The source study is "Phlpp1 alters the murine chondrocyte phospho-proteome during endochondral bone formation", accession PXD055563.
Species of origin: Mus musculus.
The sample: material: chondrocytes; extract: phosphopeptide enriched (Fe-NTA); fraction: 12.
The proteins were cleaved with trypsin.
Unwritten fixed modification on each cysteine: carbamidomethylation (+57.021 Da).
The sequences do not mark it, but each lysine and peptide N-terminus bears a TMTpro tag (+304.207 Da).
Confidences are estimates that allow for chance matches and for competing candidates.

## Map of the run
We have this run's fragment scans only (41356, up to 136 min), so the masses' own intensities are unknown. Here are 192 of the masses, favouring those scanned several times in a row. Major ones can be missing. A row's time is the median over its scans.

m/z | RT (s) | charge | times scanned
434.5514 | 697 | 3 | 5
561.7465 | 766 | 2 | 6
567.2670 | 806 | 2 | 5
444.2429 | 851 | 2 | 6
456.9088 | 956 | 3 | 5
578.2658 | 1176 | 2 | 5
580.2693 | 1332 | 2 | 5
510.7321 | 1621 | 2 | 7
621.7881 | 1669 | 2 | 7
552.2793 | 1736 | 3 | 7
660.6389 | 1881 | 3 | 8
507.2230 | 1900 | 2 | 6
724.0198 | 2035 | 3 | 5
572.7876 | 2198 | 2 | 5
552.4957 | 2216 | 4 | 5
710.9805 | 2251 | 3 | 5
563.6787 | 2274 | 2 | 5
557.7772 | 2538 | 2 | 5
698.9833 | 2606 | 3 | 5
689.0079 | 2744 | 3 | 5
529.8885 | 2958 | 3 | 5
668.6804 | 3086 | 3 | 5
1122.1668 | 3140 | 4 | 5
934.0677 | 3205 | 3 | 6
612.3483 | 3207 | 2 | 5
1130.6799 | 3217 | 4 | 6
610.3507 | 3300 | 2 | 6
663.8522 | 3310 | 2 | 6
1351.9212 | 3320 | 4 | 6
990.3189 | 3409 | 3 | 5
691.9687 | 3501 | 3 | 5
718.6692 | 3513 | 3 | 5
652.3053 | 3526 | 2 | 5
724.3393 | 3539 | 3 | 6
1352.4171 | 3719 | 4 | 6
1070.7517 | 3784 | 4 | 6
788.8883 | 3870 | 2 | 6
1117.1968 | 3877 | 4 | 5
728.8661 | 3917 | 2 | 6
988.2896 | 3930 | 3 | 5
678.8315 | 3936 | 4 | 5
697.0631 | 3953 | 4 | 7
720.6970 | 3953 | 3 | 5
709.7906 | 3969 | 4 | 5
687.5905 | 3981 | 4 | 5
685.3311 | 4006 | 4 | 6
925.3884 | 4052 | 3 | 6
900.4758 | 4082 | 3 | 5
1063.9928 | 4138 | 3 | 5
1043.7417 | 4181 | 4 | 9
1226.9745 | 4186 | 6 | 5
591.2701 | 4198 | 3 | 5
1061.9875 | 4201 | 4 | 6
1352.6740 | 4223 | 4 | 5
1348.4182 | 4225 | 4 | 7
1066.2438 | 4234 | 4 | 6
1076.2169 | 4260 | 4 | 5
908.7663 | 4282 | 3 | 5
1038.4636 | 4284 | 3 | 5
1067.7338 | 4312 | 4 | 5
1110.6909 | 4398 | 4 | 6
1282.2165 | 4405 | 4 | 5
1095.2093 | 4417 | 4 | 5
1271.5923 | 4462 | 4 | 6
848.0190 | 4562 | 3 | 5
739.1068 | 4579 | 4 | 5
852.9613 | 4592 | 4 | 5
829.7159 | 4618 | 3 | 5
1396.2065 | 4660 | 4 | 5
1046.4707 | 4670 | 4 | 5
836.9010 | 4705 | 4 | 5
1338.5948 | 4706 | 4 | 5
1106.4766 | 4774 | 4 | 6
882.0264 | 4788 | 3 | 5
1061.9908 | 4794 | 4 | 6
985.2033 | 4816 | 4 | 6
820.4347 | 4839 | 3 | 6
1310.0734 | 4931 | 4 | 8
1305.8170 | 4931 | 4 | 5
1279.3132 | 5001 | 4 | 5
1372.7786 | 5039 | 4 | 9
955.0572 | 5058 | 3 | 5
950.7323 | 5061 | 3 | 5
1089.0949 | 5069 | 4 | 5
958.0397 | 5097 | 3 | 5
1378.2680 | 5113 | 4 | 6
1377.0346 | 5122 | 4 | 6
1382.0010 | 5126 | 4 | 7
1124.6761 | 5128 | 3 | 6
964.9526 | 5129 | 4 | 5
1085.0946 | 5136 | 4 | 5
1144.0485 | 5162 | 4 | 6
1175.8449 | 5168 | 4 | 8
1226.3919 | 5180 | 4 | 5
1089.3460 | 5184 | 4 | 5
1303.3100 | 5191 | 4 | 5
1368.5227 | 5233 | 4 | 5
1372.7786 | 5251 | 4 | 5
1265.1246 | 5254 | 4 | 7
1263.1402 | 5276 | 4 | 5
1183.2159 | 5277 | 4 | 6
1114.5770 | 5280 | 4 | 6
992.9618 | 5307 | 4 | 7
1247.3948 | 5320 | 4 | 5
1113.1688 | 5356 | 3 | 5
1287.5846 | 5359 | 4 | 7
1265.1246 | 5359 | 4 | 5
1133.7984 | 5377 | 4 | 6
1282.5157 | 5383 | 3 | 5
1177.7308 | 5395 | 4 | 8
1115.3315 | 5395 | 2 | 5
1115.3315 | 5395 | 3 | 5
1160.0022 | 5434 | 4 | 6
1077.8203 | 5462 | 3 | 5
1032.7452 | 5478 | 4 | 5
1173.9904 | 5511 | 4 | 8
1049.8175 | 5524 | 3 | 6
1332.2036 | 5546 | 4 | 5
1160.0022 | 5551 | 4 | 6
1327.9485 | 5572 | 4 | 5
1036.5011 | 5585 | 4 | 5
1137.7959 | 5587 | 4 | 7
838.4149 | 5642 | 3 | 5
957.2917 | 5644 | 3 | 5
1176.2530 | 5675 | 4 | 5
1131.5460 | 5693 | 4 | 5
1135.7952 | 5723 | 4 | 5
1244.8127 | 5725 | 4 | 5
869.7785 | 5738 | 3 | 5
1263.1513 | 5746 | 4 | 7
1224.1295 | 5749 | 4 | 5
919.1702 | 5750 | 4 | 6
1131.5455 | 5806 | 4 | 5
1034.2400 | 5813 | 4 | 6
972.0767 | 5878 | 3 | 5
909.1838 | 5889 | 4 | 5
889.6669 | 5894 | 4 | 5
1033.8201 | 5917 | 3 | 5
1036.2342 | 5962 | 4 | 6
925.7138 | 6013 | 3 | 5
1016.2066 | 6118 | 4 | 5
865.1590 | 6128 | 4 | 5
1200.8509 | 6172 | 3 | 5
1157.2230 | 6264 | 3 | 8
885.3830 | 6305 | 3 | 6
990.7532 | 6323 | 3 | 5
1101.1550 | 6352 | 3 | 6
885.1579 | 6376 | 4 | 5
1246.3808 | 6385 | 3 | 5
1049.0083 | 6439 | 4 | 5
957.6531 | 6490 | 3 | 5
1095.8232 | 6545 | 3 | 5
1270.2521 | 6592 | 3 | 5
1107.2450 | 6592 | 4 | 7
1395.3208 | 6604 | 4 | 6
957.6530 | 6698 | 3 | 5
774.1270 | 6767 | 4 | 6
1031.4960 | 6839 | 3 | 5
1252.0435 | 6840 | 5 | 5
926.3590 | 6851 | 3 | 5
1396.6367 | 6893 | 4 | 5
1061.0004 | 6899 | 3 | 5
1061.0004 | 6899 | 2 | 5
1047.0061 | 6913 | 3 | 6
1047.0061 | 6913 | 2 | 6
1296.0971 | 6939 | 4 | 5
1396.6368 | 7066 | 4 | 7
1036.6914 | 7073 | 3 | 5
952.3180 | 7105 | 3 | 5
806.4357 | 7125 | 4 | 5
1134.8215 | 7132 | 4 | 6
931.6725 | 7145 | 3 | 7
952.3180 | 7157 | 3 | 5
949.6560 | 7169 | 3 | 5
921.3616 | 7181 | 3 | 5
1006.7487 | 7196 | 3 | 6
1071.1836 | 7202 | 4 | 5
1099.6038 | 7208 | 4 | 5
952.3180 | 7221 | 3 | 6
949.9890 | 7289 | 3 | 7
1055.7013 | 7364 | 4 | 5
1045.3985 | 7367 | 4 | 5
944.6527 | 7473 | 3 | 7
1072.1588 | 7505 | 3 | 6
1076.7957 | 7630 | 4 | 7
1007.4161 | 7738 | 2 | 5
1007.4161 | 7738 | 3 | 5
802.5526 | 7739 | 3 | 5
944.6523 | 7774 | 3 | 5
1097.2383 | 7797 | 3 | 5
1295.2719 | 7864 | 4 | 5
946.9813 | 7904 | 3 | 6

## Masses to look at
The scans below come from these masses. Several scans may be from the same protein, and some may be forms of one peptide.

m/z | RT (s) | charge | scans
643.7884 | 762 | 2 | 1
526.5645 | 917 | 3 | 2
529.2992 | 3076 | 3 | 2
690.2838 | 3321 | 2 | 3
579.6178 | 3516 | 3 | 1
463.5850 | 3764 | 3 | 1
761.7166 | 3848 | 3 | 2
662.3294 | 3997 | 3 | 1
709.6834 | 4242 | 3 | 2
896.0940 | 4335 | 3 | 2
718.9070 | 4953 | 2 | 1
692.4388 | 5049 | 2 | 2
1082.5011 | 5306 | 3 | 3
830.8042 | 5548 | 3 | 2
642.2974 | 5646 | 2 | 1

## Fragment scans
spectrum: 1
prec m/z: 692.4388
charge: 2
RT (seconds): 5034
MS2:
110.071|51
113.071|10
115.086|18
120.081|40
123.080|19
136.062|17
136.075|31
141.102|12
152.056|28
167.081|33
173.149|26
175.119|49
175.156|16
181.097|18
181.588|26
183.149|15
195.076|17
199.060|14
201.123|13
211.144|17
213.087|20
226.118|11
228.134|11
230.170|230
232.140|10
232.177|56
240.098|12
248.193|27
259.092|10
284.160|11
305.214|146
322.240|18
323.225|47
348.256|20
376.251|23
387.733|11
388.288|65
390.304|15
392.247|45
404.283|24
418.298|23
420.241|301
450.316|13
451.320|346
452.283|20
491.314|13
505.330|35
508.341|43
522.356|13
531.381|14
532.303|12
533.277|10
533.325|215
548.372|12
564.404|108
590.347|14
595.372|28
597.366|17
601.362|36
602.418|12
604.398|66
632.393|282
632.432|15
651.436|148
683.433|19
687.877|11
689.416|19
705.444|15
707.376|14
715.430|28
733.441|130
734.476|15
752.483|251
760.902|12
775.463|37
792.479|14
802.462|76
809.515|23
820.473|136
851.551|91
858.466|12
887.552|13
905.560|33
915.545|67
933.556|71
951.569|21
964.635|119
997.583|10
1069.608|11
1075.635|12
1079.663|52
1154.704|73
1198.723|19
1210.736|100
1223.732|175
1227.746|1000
Proposed sequence: DLVTSLK - 99%
Source protein: Prolyl 4-hydroxylase subunit alpha-1 (P4ha1, Q60715)
Assigned peaks: {"201.123": "VT internal", "305.214": "whole tag", "392.247": "a1", "420.241": "b1", "451.320": "y1", "505.330": "a2", "533.325": "b2", "564.404": "y2", "604.398": "a3", "632.393": "b3", "651.436": "y3", "683.433": "parent-H2O^2", "705.444": "a4", "715.430": "b4-H2O", "733.441": "b4", "734.476": "y4-H2O", "752.483": "y4", "792.479": "a5", "802.462": "b5-H2O", "820.473": "b5", "851.551": "y5", "905.560": "a6", "915.545": "b6-H2O", "933.556": "b6", "964.635": "y6"}

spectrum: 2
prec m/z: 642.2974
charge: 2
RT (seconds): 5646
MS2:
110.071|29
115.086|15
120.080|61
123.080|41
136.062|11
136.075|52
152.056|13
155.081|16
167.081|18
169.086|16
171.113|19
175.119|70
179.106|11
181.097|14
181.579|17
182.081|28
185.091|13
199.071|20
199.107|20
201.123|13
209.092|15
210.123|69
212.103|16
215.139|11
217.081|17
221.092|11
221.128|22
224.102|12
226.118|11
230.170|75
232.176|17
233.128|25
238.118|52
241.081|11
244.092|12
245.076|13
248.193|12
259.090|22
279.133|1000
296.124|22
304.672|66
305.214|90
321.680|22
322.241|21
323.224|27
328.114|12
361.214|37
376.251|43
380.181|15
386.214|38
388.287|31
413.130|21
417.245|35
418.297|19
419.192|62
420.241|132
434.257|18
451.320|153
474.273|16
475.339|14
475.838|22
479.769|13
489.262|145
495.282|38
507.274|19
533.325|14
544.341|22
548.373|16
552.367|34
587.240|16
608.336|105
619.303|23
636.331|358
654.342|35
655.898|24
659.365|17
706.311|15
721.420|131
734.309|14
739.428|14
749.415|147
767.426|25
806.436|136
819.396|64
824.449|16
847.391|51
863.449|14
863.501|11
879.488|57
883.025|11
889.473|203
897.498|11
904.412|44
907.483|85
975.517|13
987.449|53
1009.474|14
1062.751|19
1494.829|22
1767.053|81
Proposed sequence: DS(+79.97)FIGTPY - 99%
Source protein: STE20-like serine/threonine-protein kinase (Slk, O54988) (or a close relative)
Assigned peaks: {"120.080": "imm. F", "136.075": "imm. Y", "171.113": "IG internal", "181.097": "TP-H2O internal", "182.081": "y1", "199.107": "TP internal", "279.133": "y2", "305.214": "whole tag", "380.181": "y3", "419.192": "y4-H2O", "420.241": "b1", "489.262": "b2-H3PO4", "587.240": "b2", "636.331": "b3-H3PO4", "706.311": "a3", "734.309": "b3", "749.415": "b4-H3PO4", "806.436": "b5-H3PO4", "819.396": "a4", "847.391": "b4", "904.412": "b5", "907.483": "b6-H3PO4", "987.449": "b6-H2O"}

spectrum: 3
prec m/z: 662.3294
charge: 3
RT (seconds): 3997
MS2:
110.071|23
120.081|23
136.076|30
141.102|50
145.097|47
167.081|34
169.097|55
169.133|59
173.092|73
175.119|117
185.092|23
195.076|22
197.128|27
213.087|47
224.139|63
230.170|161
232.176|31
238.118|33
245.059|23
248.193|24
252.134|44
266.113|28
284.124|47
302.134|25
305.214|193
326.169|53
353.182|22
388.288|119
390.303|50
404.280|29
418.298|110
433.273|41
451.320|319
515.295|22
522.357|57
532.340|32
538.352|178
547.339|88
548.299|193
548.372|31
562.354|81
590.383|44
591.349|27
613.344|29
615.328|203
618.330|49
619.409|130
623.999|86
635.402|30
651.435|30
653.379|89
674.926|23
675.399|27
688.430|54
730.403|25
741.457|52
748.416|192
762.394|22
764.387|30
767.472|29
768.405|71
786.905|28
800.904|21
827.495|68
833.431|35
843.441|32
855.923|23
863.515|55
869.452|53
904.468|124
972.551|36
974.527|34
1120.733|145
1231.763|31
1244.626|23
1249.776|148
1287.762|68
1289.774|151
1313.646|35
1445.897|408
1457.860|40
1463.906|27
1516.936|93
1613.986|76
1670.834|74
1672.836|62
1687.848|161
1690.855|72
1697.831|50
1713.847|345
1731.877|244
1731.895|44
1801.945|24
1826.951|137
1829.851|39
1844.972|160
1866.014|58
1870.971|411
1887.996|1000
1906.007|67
Proposed sequence: QDLSS(+79.97)SLTDDSK picked at isotope +1 - 50%; else QDLSSS(+79.97)LTDDSK picked at isotope +1 - 35%
The fragments leave the site open.
Source protein: Dual E2 ubiquitin-conjugating enzyme/E3 ubiquitin-protein ligase BIRC6 (Birc6, O88738)
Assigned peaks (top candidate): {"305.214": "whole tag", "433.273": "b1", "451.320": "y1", "538.352": "y2", "548.299": "b2", "653.379": "y3", "730.403": "b4-H2O", "748.416": "b4", "768.405": "y4", "869.452": "y5", "904.468": "b6-H3PO4"}

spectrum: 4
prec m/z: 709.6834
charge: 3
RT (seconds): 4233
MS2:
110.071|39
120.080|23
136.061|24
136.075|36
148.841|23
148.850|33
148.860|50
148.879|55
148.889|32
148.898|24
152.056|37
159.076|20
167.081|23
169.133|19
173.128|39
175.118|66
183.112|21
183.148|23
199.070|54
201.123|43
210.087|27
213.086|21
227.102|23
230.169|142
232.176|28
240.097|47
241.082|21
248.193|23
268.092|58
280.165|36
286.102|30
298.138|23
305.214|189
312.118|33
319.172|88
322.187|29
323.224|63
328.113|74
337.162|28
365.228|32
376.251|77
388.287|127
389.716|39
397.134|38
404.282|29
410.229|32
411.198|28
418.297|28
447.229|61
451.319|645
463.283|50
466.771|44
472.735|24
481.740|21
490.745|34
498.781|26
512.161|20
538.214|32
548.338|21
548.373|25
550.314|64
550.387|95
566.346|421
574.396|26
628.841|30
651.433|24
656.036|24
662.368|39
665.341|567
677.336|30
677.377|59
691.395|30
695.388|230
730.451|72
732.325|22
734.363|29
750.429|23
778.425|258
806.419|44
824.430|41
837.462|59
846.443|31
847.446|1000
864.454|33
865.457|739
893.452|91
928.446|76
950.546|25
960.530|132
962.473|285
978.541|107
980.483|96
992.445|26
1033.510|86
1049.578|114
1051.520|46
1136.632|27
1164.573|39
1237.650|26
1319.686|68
Proposed sequence: ASSDLSIASS(+79.97)EEDK - 90%; else ASSDLSIAS(+79.97)SEEDK - 5%
The fragments leave the site open.
Source protein: STE20-like serine/threonine-protein kinase (Slk, O54988)
Assigned peaks (top candidate): {"159.076": "AS internal", "173.128": "LS-CO internal", "183.112": "LS-H2O internal", "201.123": "LS internal", "305.214": "whole tag", "376.251": "b1", "447.229": "y5-H3PO4^2", "451.319": "y1", "463.283": "b2", "490.745": "y6-H3PO4^2", "548.338": "y2-H2O", "550.314": "b3", "566.346": "y2", "665.341": "b4", "677.377": "y3-H2O", "695.388": "y3", "750.429": "a5", "778.425": "b5", "806.419": "y4-H2O", "824.430": "y4", "837.462": "a6", "847.446": "b6-H2O", "865.457": "b6", "893.452": "y5-H3PO4", "950.546": "a7", "960.530": "b7-H2O", "978.541": "b7", "980.483": "y6-H3PO4", "1049.578": "b8", "1051.520": "y7-H3PO4"}

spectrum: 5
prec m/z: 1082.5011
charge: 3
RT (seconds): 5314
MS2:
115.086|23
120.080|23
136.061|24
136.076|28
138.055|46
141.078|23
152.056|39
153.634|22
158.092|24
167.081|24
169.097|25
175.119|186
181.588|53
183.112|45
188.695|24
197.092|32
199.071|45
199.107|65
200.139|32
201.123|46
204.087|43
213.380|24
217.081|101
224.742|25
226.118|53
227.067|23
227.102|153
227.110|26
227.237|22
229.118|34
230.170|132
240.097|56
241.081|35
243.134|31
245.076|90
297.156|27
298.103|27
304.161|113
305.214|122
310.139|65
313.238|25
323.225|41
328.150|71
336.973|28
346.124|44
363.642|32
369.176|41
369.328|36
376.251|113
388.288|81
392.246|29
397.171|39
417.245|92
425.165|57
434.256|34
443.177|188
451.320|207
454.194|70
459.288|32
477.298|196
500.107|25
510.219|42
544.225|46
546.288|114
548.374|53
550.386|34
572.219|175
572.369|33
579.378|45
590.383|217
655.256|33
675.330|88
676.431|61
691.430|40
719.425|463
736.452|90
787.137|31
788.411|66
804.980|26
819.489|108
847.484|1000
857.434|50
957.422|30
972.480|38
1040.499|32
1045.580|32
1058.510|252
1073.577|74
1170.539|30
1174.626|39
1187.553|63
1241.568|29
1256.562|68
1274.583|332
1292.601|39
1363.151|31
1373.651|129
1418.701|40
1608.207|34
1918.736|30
Proposed sequence: ATLEQPETDEVEQVSESNS(+79.97)IEELER - 90%; else ATLEQPETDEVEQVSES(+79.97)NSIEELER - 5%
The fragments leave the site open.
Source protein: STE20-like serine/threonine-protein kinase (Slk, O54988)
Assigned peaks (top candidate): {"158.092": "y1-NH3", "175.119": "y1", "199.071": "TD-H2O internal", "199.107": "PE-CO internal", "201.123": "EV-CO internal", "217.081": "TD internal", "226.118": "QP internal", "227.067": "DE-H2O internal", "227.102": "PE internal", "229.118": "EV internal", "243.134": "LE internal", "245.076": "DE internal", "304.161": "y2", "305.214": "whole tag", "310.139": "PET-H2O internal", "328.150": "PET internal", "346.124": "ETD internal", "376.251": "b1", "417.245": "y3", "443.177": "PETD internal", "459.288": "b2-H2O", "477.298": "b2", "546.288": "y4", "572.219": "PETDE internal", "572.369": "b3-H2O", "590.383": "b3", "675.330": "y5", "691.430": "a4", "719.425": "b4", "788.411": "y6", "819.489": "a5", "847.484": "b5", "857.434": "y7-H3PO4", "957.422": "y24^3", "1045.580": "a7", "1058.510": "y9-H3PO4", "1073.577": "b7", "1174.626": "b8", "1187.553": "y10-H3PO4", "1274.583": "y11-H3PO4", "1373.651": "y12-H3PO4", "1418.701": "b10"}

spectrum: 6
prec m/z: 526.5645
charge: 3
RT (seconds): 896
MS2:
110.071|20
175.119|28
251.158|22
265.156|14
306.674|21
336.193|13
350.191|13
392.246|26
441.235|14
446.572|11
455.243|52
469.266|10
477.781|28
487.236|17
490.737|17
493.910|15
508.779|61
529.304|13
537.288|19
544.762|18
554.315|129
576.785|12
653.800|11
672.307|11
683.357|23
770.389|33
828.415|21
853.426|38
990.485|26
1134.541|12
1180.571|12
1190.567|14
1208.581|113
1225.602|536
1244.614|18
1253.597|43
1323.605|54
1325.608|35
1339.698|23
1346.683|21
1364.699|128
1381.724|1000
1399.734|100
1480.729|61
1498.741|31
Proposed sequence: SHT(+79.97)SEGPRS(+79.97)R - 90%
Source protein: Protein NDRG1 (Ndrg1, Q62433)
Assigned peaks: {"110.071": "imm. H", "175.119": "y1", "265.156": "b2^2", "306.674": "b3-H3PO4^2", "350.191": "b4-H3PO4^2", "392.246": "b1", "493.910": "parent-H3PO4^3", "529.304": "b2", "554.315": "y5-H3PO4", "683.357": "y6-H3PO4", "770.389": "y7-H3PO4", "828.415": "b5-H3PO4"}

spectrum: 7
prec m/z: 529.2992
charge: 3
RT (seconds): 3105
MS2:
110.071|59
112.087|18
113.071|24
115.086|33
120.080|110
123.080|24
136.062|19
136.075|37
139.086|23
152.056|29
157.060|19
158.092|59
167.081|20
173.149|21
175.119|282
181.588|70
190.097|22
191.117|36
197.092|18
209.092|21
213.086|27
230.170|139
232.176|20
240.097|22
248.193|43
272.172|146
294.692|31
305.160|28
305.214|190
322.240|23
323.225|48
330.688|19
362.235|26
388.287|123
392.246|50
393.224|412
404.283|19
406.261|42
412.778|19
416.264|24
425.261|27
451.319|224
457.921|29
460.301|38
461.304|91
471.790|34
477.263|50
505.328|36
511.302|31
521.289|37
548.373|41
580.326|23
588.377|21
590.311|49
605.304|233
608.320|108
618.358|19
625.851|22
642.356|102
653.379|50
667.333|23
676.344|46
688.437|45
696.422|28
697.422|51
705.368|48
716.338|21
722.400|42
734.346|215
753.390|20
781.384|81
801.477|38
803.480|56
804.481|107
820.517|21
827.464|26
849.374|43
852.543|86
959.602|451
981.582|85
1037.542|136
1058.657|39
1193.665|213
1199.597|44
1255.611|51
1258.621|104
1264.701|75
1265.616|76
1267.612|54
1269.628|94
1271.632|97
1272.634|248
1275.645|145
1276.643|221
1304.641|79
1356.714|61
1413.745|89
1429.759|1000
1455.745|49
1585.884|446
Proposed sequence: KDEPDAFR - 99%
Source protein: Prolyl 4-hydroxylase subunit alpha-1 (P4ha1, Q60715)
Assigned peaks: {"112.087": "imm. R-NH3", "120.080": "imm. F", "158.092": "y1-NH3", "175.119": "y1", "305.160": "y2-NH3", "305.214": "whole tag", "393.224": "y3", "605.304": "y5", "716.338": "y6-H2O", "734.346": "y6", "849.374": "y7", "852.543": "b2", "981.582": "b3", "1193.665": "b5", "1264.701": "b6", "1585.884": "parent"}

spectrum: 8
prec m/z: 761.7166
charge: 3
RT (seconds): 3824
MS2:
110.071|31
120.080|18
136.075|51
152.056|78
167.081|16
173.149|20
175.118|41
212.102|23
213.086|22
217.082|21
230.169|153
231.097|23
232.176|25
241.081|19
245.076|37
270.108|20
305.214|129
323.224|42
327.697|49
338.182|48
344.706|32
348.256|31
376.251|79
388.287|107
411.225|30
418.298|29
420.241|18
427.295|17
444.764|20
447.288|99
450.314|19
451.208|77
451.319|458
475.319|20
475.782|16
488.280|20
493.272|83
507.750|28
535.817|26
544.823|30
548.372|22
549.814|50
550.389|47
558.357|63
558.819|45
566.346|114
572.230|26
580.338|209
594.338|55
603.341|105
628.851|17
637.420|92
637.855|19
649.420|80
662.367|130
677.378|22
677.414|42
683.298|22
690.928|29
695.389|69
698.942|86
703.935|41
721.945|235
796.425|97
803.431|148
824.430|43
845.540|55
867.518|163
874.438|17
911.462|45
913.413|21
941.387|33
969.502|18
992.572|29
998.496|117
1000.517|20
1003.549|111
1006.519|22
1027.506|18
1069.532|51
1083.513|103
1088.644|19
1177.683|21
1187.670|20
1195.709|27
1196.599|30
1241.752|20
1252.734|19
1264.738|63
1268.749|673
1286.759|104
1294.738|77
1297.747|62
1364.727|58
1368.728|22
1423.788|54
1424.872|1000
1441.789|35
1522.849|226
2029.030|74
Relative to scan 4, the neutral mass is about 156.10 Da heavier. The peaks in common include scan 4's y1, y2, y3 and y4.
Proposed sequence: RASS(+79.97)DLSIASSEEDK - 75%; else RAS(+79.97)SDLSIASSEEDK - 25%
The fragments leave the site open.
Source protein: STE20-like serine/threonine-protein kinase (Slk, O54988)
Assigned peaks (top candidate): {"305.214": "whole tag", "344.706": "b4-H3PO4^2", "451.208": "b5^2", "451.319": "y1", "507.750": "b6^2", "558.819": "b8-H3PO4^2", "566.346": "y2", "594.338": "b9-H3PO4^2", "637.855": "b10-H3PO4^2", "677.378": "y3-H2O", "695.389": "y3", "803.431": "b5-H3PO4", "824.430": "y4", "911.462": "y5", "998.496": "y6", "1003.549": "b7-H3PO4", "1069.532": "y7", "1083.513": "b7-H2O", "1187.670": "b9-H3PO4", "1196.599": "b8-H2O", "1364.727": "y10-H2O"}

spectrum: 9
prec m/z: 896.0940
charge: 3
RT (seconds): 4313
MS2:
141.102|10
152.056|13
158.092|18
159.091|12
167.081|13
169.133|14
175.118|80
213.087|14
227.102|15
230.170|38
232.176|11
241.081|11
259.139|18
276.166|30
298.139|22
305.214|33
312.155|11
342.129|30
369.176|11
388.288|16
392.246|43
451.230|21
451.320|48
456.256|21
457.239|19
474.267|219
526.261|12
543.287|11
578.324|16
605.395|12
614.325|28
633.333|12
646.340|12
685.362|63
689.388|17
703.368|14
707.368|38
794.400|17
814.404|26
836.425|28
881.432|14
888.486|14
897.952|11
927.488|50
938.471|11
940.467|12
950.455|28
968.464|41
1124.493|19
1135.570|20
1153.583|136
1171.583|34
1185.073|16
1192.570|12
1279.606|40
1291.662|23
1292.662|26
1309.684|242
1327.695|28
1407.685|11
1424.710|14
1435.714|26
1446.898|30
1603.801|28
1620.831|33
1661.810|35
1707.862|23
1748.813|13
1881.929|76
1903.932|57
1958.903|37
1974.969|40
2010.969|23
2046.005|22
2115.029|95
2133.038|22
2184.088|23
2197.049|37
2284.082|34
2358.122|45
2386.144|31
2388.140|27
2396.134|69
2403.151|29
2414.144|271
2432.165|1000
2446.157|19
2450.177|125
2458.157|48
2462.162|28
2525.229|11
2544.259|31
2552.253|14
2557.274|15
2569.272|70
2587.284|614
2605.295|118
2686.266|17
Proposed sequence: SWESSSPVDRPELEAAS(+79.97)PTTR - 99%
Source protein: Zinc finger C3HC-type protein 1 (Zc3hc1, Q80YV2)
Assigned peaks: {"158.092": "y1-NH3", "159.091": "imm. W", "175.118": "y1", "259.139": "y2-NH3", "276.166": "y2", "305.214": "whole tag", "312.155": "PVD internal", "392.246": "b1", "456.256": "y4-H2O", "457.239": "y4-NH3", "474.267": "y4", "543.287": "y5-H3PO4", "578.324": "b2", "614.325": "y6-H3PO4", "685.362": "y7-H3PO4", "707.368": "b3", "794.400": "b4", "814.404": "y8-H3PO4", "881.432": "b5", "897.952": "y17-H3PO4^2", "927.488": "y9-H3PO4", "940.467": "a6", "950.455": "b6-H2O", "968.464": "b6", "1153.583": "y11-H3PO4", "1279.606": "b9", "1309.684": "y12-H3PO4", "1424.710": "y13-H3PO4", "1435.714": "b10", "1620.831": "y15-H3PO4", "1661.810": "b12", "1707.862": "y16-H3PO4", "1881.929": "y18-H3PO4", "1903.932": "b14", "1974.969": "b15", "2010.969": "y19-H3PO4", "2046.005": "b16", "2115.029": "b17-H3PO4", "2197.049": "y20-H3PO4", "2686.266": "parent"}

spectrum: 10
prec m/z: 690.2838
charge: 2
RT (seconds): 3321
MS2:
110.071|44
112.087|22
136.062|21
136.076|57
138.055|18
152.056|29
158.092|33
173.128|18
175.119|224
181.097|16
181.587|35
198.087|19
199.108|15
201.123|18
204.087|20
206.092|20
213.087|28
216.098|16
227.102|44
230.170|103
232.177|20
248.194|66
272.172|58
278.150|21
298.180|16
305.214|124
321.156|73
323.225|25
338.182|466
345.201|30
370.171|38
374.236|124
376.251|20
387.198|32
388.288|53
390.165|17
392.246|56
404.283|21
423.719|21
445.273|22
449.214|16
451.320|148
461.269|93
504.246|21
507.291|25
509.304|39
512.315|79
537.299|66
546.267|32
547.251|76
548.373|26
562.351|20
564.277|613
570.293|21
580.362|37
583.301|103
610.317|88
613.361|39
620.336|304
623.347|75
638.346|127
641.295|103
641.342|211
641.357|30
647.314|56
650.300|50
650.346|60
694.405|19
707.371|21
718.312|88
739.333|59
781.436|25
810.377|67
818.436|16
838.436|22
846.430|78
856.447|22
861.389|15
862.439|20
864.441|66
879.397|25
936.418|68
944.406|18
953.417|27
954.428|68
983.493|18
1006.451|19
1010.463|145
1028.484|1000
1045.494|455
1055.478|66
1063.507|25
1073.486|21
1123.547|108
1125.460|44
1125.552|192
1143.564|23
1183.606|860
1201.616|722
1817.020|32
Proposed sequence: S(+79.97)YT(+79.97)PEYR - 99%
Source protein: Transformer-2 protein homolog alpha (Tra2a, Q6PFR5)
Assigned peaks: {"112.087": "imm. R-NH3", "136.076": "imm. Y", "158.092": "y1-NH3", "175.119": "y1", "305.214": "whole tag", "321.156": "y2-NH3", "338.182": "y2", "390.165": "PEY internal", "449.214": "y3-H2O", "537.299": "b2-H3PO4", "546.267": "y4-H2O", "547.251": "y4-NH3", "564.277": "y4", "641.295": "parent-H3PO4^2", "647.314": "y5-H3PO4", "718.312": "b3-H3PO4", "810.377": "y6-H3PO4", "944.406": "b5-H3PO4"}

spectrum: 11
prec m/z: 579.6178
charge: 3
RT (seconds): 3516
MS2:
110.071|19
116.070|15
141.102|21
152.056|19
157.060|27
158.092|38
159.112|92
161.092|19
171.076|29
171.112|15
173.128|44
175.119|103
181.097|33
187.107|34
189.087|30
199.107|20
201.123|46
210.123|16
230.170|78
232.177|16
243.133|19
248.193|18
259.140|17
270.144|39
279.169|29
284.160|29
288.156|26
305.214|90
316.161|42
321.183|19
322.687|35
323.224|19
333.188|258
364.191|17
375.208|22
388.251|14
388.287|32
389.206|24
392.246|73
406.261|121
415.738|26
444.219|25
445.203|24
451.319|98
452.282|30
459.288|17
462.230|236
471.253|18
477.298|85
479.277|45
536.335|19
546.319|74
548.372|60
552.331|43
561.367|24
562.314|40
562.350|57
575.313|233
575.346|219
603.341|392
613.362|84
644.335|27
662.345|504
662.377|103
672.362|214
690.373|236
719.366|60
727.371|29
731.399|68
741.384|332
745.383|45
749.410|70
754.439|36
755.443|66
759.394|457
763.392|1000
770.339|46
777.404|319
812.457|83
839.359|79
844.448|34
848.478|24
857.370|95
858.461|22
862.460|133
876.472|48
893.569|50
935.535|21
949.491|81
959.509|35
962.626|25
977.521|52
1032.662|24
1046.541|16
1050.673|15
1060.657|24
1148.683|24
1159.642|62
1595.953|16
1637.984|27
Proposed sequence: TAS(+79.97)GSSVTSLEGTR - 98%
Source protein: Protein NDRG1 (Ndrg1, Q62433)
Assigned peaks: {"158.092": "y1-NH3", "159.112": "SV-CO internal", "161.092": "TS-CO internal", "171.076": "TS-H2O internal", "173.128": "VT-CO internal", "175.119": "y1", "187.107": "SV internal", "189.087": "TS internal", "201.123": "VT internal", "243.133": "LE internal", "259.140": "y2-NH3", "270.144": "SVT-H2O internal", "288.156": "SVT internal", "305.214": "whole tag", "316.161": "y3-NH3", "333.188": "y3", "406.261": "b1", "444.219": "y4-H2O", "445.203": "y4-NH3", "459.288": "b2-H2O", "462.230": "y4", "477.298": "b2", "546.319": "b3-H3PO4", "575.313": "y5", "603.341": "b4-H3PO4", "644.335": "y6-H2O", "662.345": "y6", "690.373": "b5-H3PO4", "745.383": "y7-H2O", "763.392": "y7", "770.339": "b5-H2O", "777.404": "b6-H3PO4", "844.448": "y8-H2O", "857.370": "b6-H2O", "862.460": "y8", "876.472": "b7-H3PO4", "949.491": "y9", "977.521": "b8-H3PO4"}

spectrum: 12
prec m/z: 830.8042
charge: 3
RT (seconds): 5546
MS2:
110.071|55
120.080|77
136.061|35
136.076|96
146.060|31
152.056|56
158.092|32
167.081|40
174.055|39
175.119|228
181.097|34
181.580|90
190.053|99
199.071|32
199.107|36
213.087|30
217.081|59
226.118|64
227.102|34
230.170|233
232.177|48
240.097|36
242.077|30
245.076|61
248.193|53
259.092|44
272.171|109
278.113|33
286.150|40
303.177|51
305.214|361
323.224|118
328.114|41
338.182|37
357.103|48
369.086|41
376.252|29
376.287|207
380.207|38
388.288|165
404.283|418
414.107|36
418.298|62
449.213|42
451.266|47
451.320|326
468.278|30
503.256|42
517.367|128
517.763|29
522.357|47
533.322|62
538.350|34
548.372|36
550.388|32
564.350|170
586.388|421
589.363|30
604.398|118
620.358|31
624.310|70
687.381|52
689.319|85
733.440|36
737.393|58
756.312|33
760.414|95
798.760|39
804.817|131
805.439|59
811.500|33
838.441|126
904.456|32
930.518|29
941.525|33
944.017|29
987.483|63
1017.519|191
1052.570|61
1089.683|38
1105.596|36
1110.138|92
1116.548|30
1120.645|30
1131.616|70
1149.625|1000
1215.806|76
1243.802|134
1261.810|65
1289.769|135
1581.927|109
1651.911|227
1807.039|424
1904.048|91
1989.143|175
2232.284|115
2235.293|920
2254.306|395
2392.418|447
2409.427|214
Proposed sequence: VLS(+79.97)PQKPTITLSAYQR - 99%
Source protein: Nuclear pore complex protein Nup88 (Nup88, Q8CEC0)
Assigned peaks: {"136.076": "imm. Y", "158.092": "y1-NH3", "175.119": "y1", "286.150": "y2-NH3", "303.177": "y2", "305.214": "whole tag", "376.287": "a1", "404.283": "b1", "449.213": "y3-NH3", "517.367": "b2", "586.388": "b3-H3PO4", "624.310": "y5", "737.393": "y6", "811.500": "b5-H3PO4", "838.441": "y7", "1052.570": "y9", "1131.616": "y10-H2O", "1149.625": "y10", "1243.802": "b6-H3PO4", "1581.927": "y11", "1807.039": "y13", "1989.143": "y15-H3PO4"}

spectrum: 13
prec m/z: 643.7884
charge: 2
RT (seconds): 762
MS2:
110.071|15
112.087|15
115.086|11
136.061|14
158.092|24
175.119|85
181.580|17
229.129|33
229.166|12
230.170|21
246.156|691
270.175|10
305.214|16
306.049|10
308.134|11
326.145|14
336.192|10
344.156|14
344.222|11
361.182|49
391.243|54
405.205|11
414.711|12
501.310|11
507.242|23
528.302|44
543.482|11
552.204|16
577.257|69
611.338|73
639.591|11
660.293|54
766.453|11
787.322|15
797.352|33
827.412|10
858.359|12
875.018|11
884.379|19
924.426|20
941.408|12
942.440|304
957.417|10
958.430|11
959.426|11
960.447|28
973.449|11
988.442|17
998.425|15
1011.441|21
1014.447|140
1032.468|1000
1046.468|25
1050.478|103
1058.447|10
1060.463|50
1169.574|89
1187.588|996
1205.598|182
Proposed sequence: SHT(+79.97)SEDAR - 60%; else S(+79.97)HTSEDAR - 35%
The fragments leave the site open.
Source protein: Protein NDRG1 (Ndrg1, Q62433)
Assigned peaks (top candidate): {"110.071": "imm. H", "112.087": "imm. R-NH3", "158.092": "y1-NH3", "175.119": "y1", "229.129": "y2-NH3", "246.156": "y2", "305.214": "whole tag", "344.156": "y3-NH3", "361.182": "y3", "414.711": "b5-H3PO4^2", "501.310": "a2", "577.257": "y5", "660.293": "y6-H3PO4", "797.352": "b4"}

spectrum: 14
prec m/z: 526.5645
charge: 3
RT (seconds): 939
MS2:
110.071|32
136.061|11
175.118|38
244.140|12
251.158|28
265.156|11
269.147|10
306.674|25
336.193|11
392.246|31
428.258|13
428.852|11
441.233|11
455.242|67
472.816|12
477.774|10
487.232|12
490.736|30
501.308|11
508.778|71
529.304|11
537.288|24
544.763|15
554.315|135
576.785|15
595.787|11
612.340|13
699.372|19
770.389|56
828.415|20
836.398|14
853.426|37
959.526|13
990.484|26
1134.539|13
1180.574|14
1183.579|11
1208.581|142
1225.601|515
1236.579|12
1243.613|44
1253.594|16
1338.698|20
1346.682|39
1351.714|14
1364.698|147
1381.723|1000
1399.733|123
The same precursor as scan 6. The peaks in common include scan 6's b1, b2, b2^2 and y1.
Proposed sequence: SHT(+79.97)SEGPRS(+79.97)R - 90%
Source protein: Protein NDRG1 (Ndrg1, Q62433)
Assigned peaks: {"110.071": "imm. H", "175.118": "y1", "244.140": "y2-H3PO4", "265.156": "b2^2", "306.674": "b3-H3PO4^2", "392.246": "b1", "501.308": "a2", "529.304": "b2", "554.315": "y5-H3PO4", "612.340": "b3-H3PO4", "699.372": "b4-H3PO4", "770.389": "y7-H3PO4", "828.415": "b5-H3PO4"}

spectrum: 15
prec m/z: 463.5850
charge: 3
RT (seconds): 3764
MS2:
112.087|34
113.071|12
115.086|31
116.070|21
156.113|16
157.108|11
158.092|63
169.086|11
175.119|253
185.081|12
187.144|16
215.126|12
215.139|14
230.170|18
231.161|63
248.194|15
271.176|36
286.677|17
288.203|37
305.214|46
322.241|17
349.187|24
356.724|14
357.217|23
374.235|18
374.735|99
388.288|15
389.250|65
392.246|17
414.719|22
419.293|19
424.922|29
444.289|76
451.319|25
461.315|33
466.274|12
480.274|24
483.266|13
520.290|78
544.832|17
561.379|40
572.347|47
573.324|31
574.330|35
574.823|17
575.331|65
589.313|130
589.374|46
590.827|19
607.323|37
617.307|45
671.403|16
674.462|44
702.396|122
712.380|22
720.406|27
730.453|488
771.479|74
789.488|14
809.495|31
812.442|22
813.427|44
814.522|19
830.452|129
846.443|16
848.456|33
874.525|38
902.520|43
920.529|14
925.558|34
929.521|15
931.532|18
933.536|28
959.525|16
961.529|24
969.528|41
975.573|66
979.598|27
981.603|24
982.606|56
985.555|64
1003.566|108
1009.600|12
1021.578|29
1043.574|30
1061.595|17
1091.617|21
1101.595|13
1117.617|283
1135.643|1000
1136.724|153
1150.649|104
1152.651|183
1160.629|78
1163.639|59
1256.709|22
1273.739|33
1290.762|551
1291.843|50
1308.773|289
Proposed sequence: RQLS(+79.97)MTLR - 99%
Source protein: Cyclin-dependent kinase 16 (Cdk16, Q04735)
Assigned peaks: {"112.087": "imm. R-NH3", "157.108": "y1-H2O", "158.092": "y1-NH3", "175.119": "y1", "231.161": "b1^2", "271.176": "y2-NH3", "286.677": "b2-NH3^2", "288.203": "y2", "305.214": "whole tag", "389.250": "y3", "461.315": "b1", "520.290": "y4", "561.379": "a2", "572.347": "b2-NH3", "589.313": "y5-H3PO4", "589.374": "b2", "674.462": "a3", "702.396": "y6-H3PO4", "771.479": "b4-H3PO4", "830.452": "y7-H3PO4", "902.520": "b5-H3PO4", "1003.566": "b6-H3PO4"}

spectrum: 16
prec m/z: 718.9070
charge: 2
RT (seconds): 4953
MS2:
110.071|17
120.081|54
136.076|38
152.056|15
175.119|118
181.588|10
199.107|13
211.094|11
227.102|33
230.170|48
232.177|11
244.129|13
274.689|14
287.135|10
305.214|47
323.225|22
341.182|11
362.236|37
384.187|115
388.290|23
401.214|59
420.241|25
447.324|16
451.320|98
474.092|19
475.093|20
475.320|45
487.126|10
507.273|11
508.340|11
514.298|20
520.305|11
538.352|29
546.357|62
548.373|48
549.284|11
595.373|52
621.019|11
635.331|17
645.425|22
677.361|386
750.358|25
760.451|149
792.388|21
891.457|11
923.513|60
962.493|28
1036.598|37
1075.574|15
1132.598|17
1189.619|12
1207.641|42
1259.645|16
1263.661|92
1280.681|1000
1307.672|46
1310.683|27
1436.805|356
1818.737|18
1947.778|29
Proposed sequence: GIAVDYLPER - 99%
Source protein: Prolyl 4-hydroxylase subunit alpha-1 (P4ha1, Q60715)
Assigned peaks: {"136.076": "imm. Y", "175.119": "y1", "287.135": "y2-NH3", "305.214": "whole tag", "362.236": "b1", "384.187": "y3-NH3", "401.214": "y3", "447.324": "a2", "475.320": "b2", "514.298": "y4", "546.357": "b3", "645.425": "b4", "677.361": "y5", "760.451": "b5", "792.388": "y6", "891.457": "y7", "923.513": "b6", "962.493": "y8", "1036.598": "b7", "1075.574": "y9", "1436.805": "parent"}

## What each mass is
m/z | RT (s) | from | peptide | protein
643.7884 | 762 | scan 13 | SHT(+79.97)SEDAR (site uncertain) | Ndrg1
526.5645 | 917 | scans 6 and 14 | SHT(+79.97)SEGPRS(+79.97)R | Ndrg1
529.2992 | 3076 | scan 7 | KDEPDAFR | P4ha1
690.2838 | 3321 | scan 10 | S(+79.97)YT(+79.97)PEYR | Tra2a
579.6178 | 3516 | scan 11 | TAS(+79.97)GSSVTSLEGTR | Ndrg1
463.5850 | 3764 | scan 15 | RQLS(+79.97)MTLR | Cdk16
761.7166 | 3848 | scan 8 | RASS(+79.97)DLSIASSEEDK (site uncertain) | Slk
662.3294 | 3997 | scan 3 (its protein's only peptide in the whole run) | QDLSS(+79.97)SLTDDSK picked at isotope +1 (site uncertain) | Birc6 (rests on one peptide)
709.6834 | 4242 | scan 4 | ASSDLSIASS(+79.97)EEDK (site uncertain) | Slk
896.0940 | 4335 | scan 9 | SWESSSPVDRPELEAAS(+79.97)PTTR | Zc3hc1
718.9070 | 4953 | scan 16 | GIAVDYLPER | P4ha1
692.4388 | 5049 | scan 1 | DLVTSLK | P4ha1
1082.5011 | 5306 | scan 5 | ATLEQPETDEVEQVSESNS(+79.97)IEELER (site uncertain) | Slk
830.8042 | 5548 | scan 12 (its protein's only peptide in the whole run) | VLS(+79.97)PQKPTITLSAYQR | Nup88 (rests on one peptide)
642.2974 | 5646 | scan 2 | DS(+79.97)FIGTPY | Slk (or a close relative)

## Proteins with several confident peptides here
- Scans 1, 7 and 16: 3 peptides of Prolyl 4-hydroxylase subunit alpha-1 (P4ha1, Q60715). These scans cover residues 37-43, 277-286 and 435-442 of its 534 residues.
- Scans 2, 4, 5 and 8: 4 peptides of STE20-like serine/threonine-protein kinase (Slk, O54988). These scans cover residues 188-195, 338-352 and 629-653 of its 1233 residues. 1 of the peptides could also come from a close relative.
- Scans 6, 11, 13 and 14: 3 peptides of Protein NDRG1 (Ndrg1, Q62433). These scans cover residues 328-341, 344-353 and 364-371 of its 394 residues.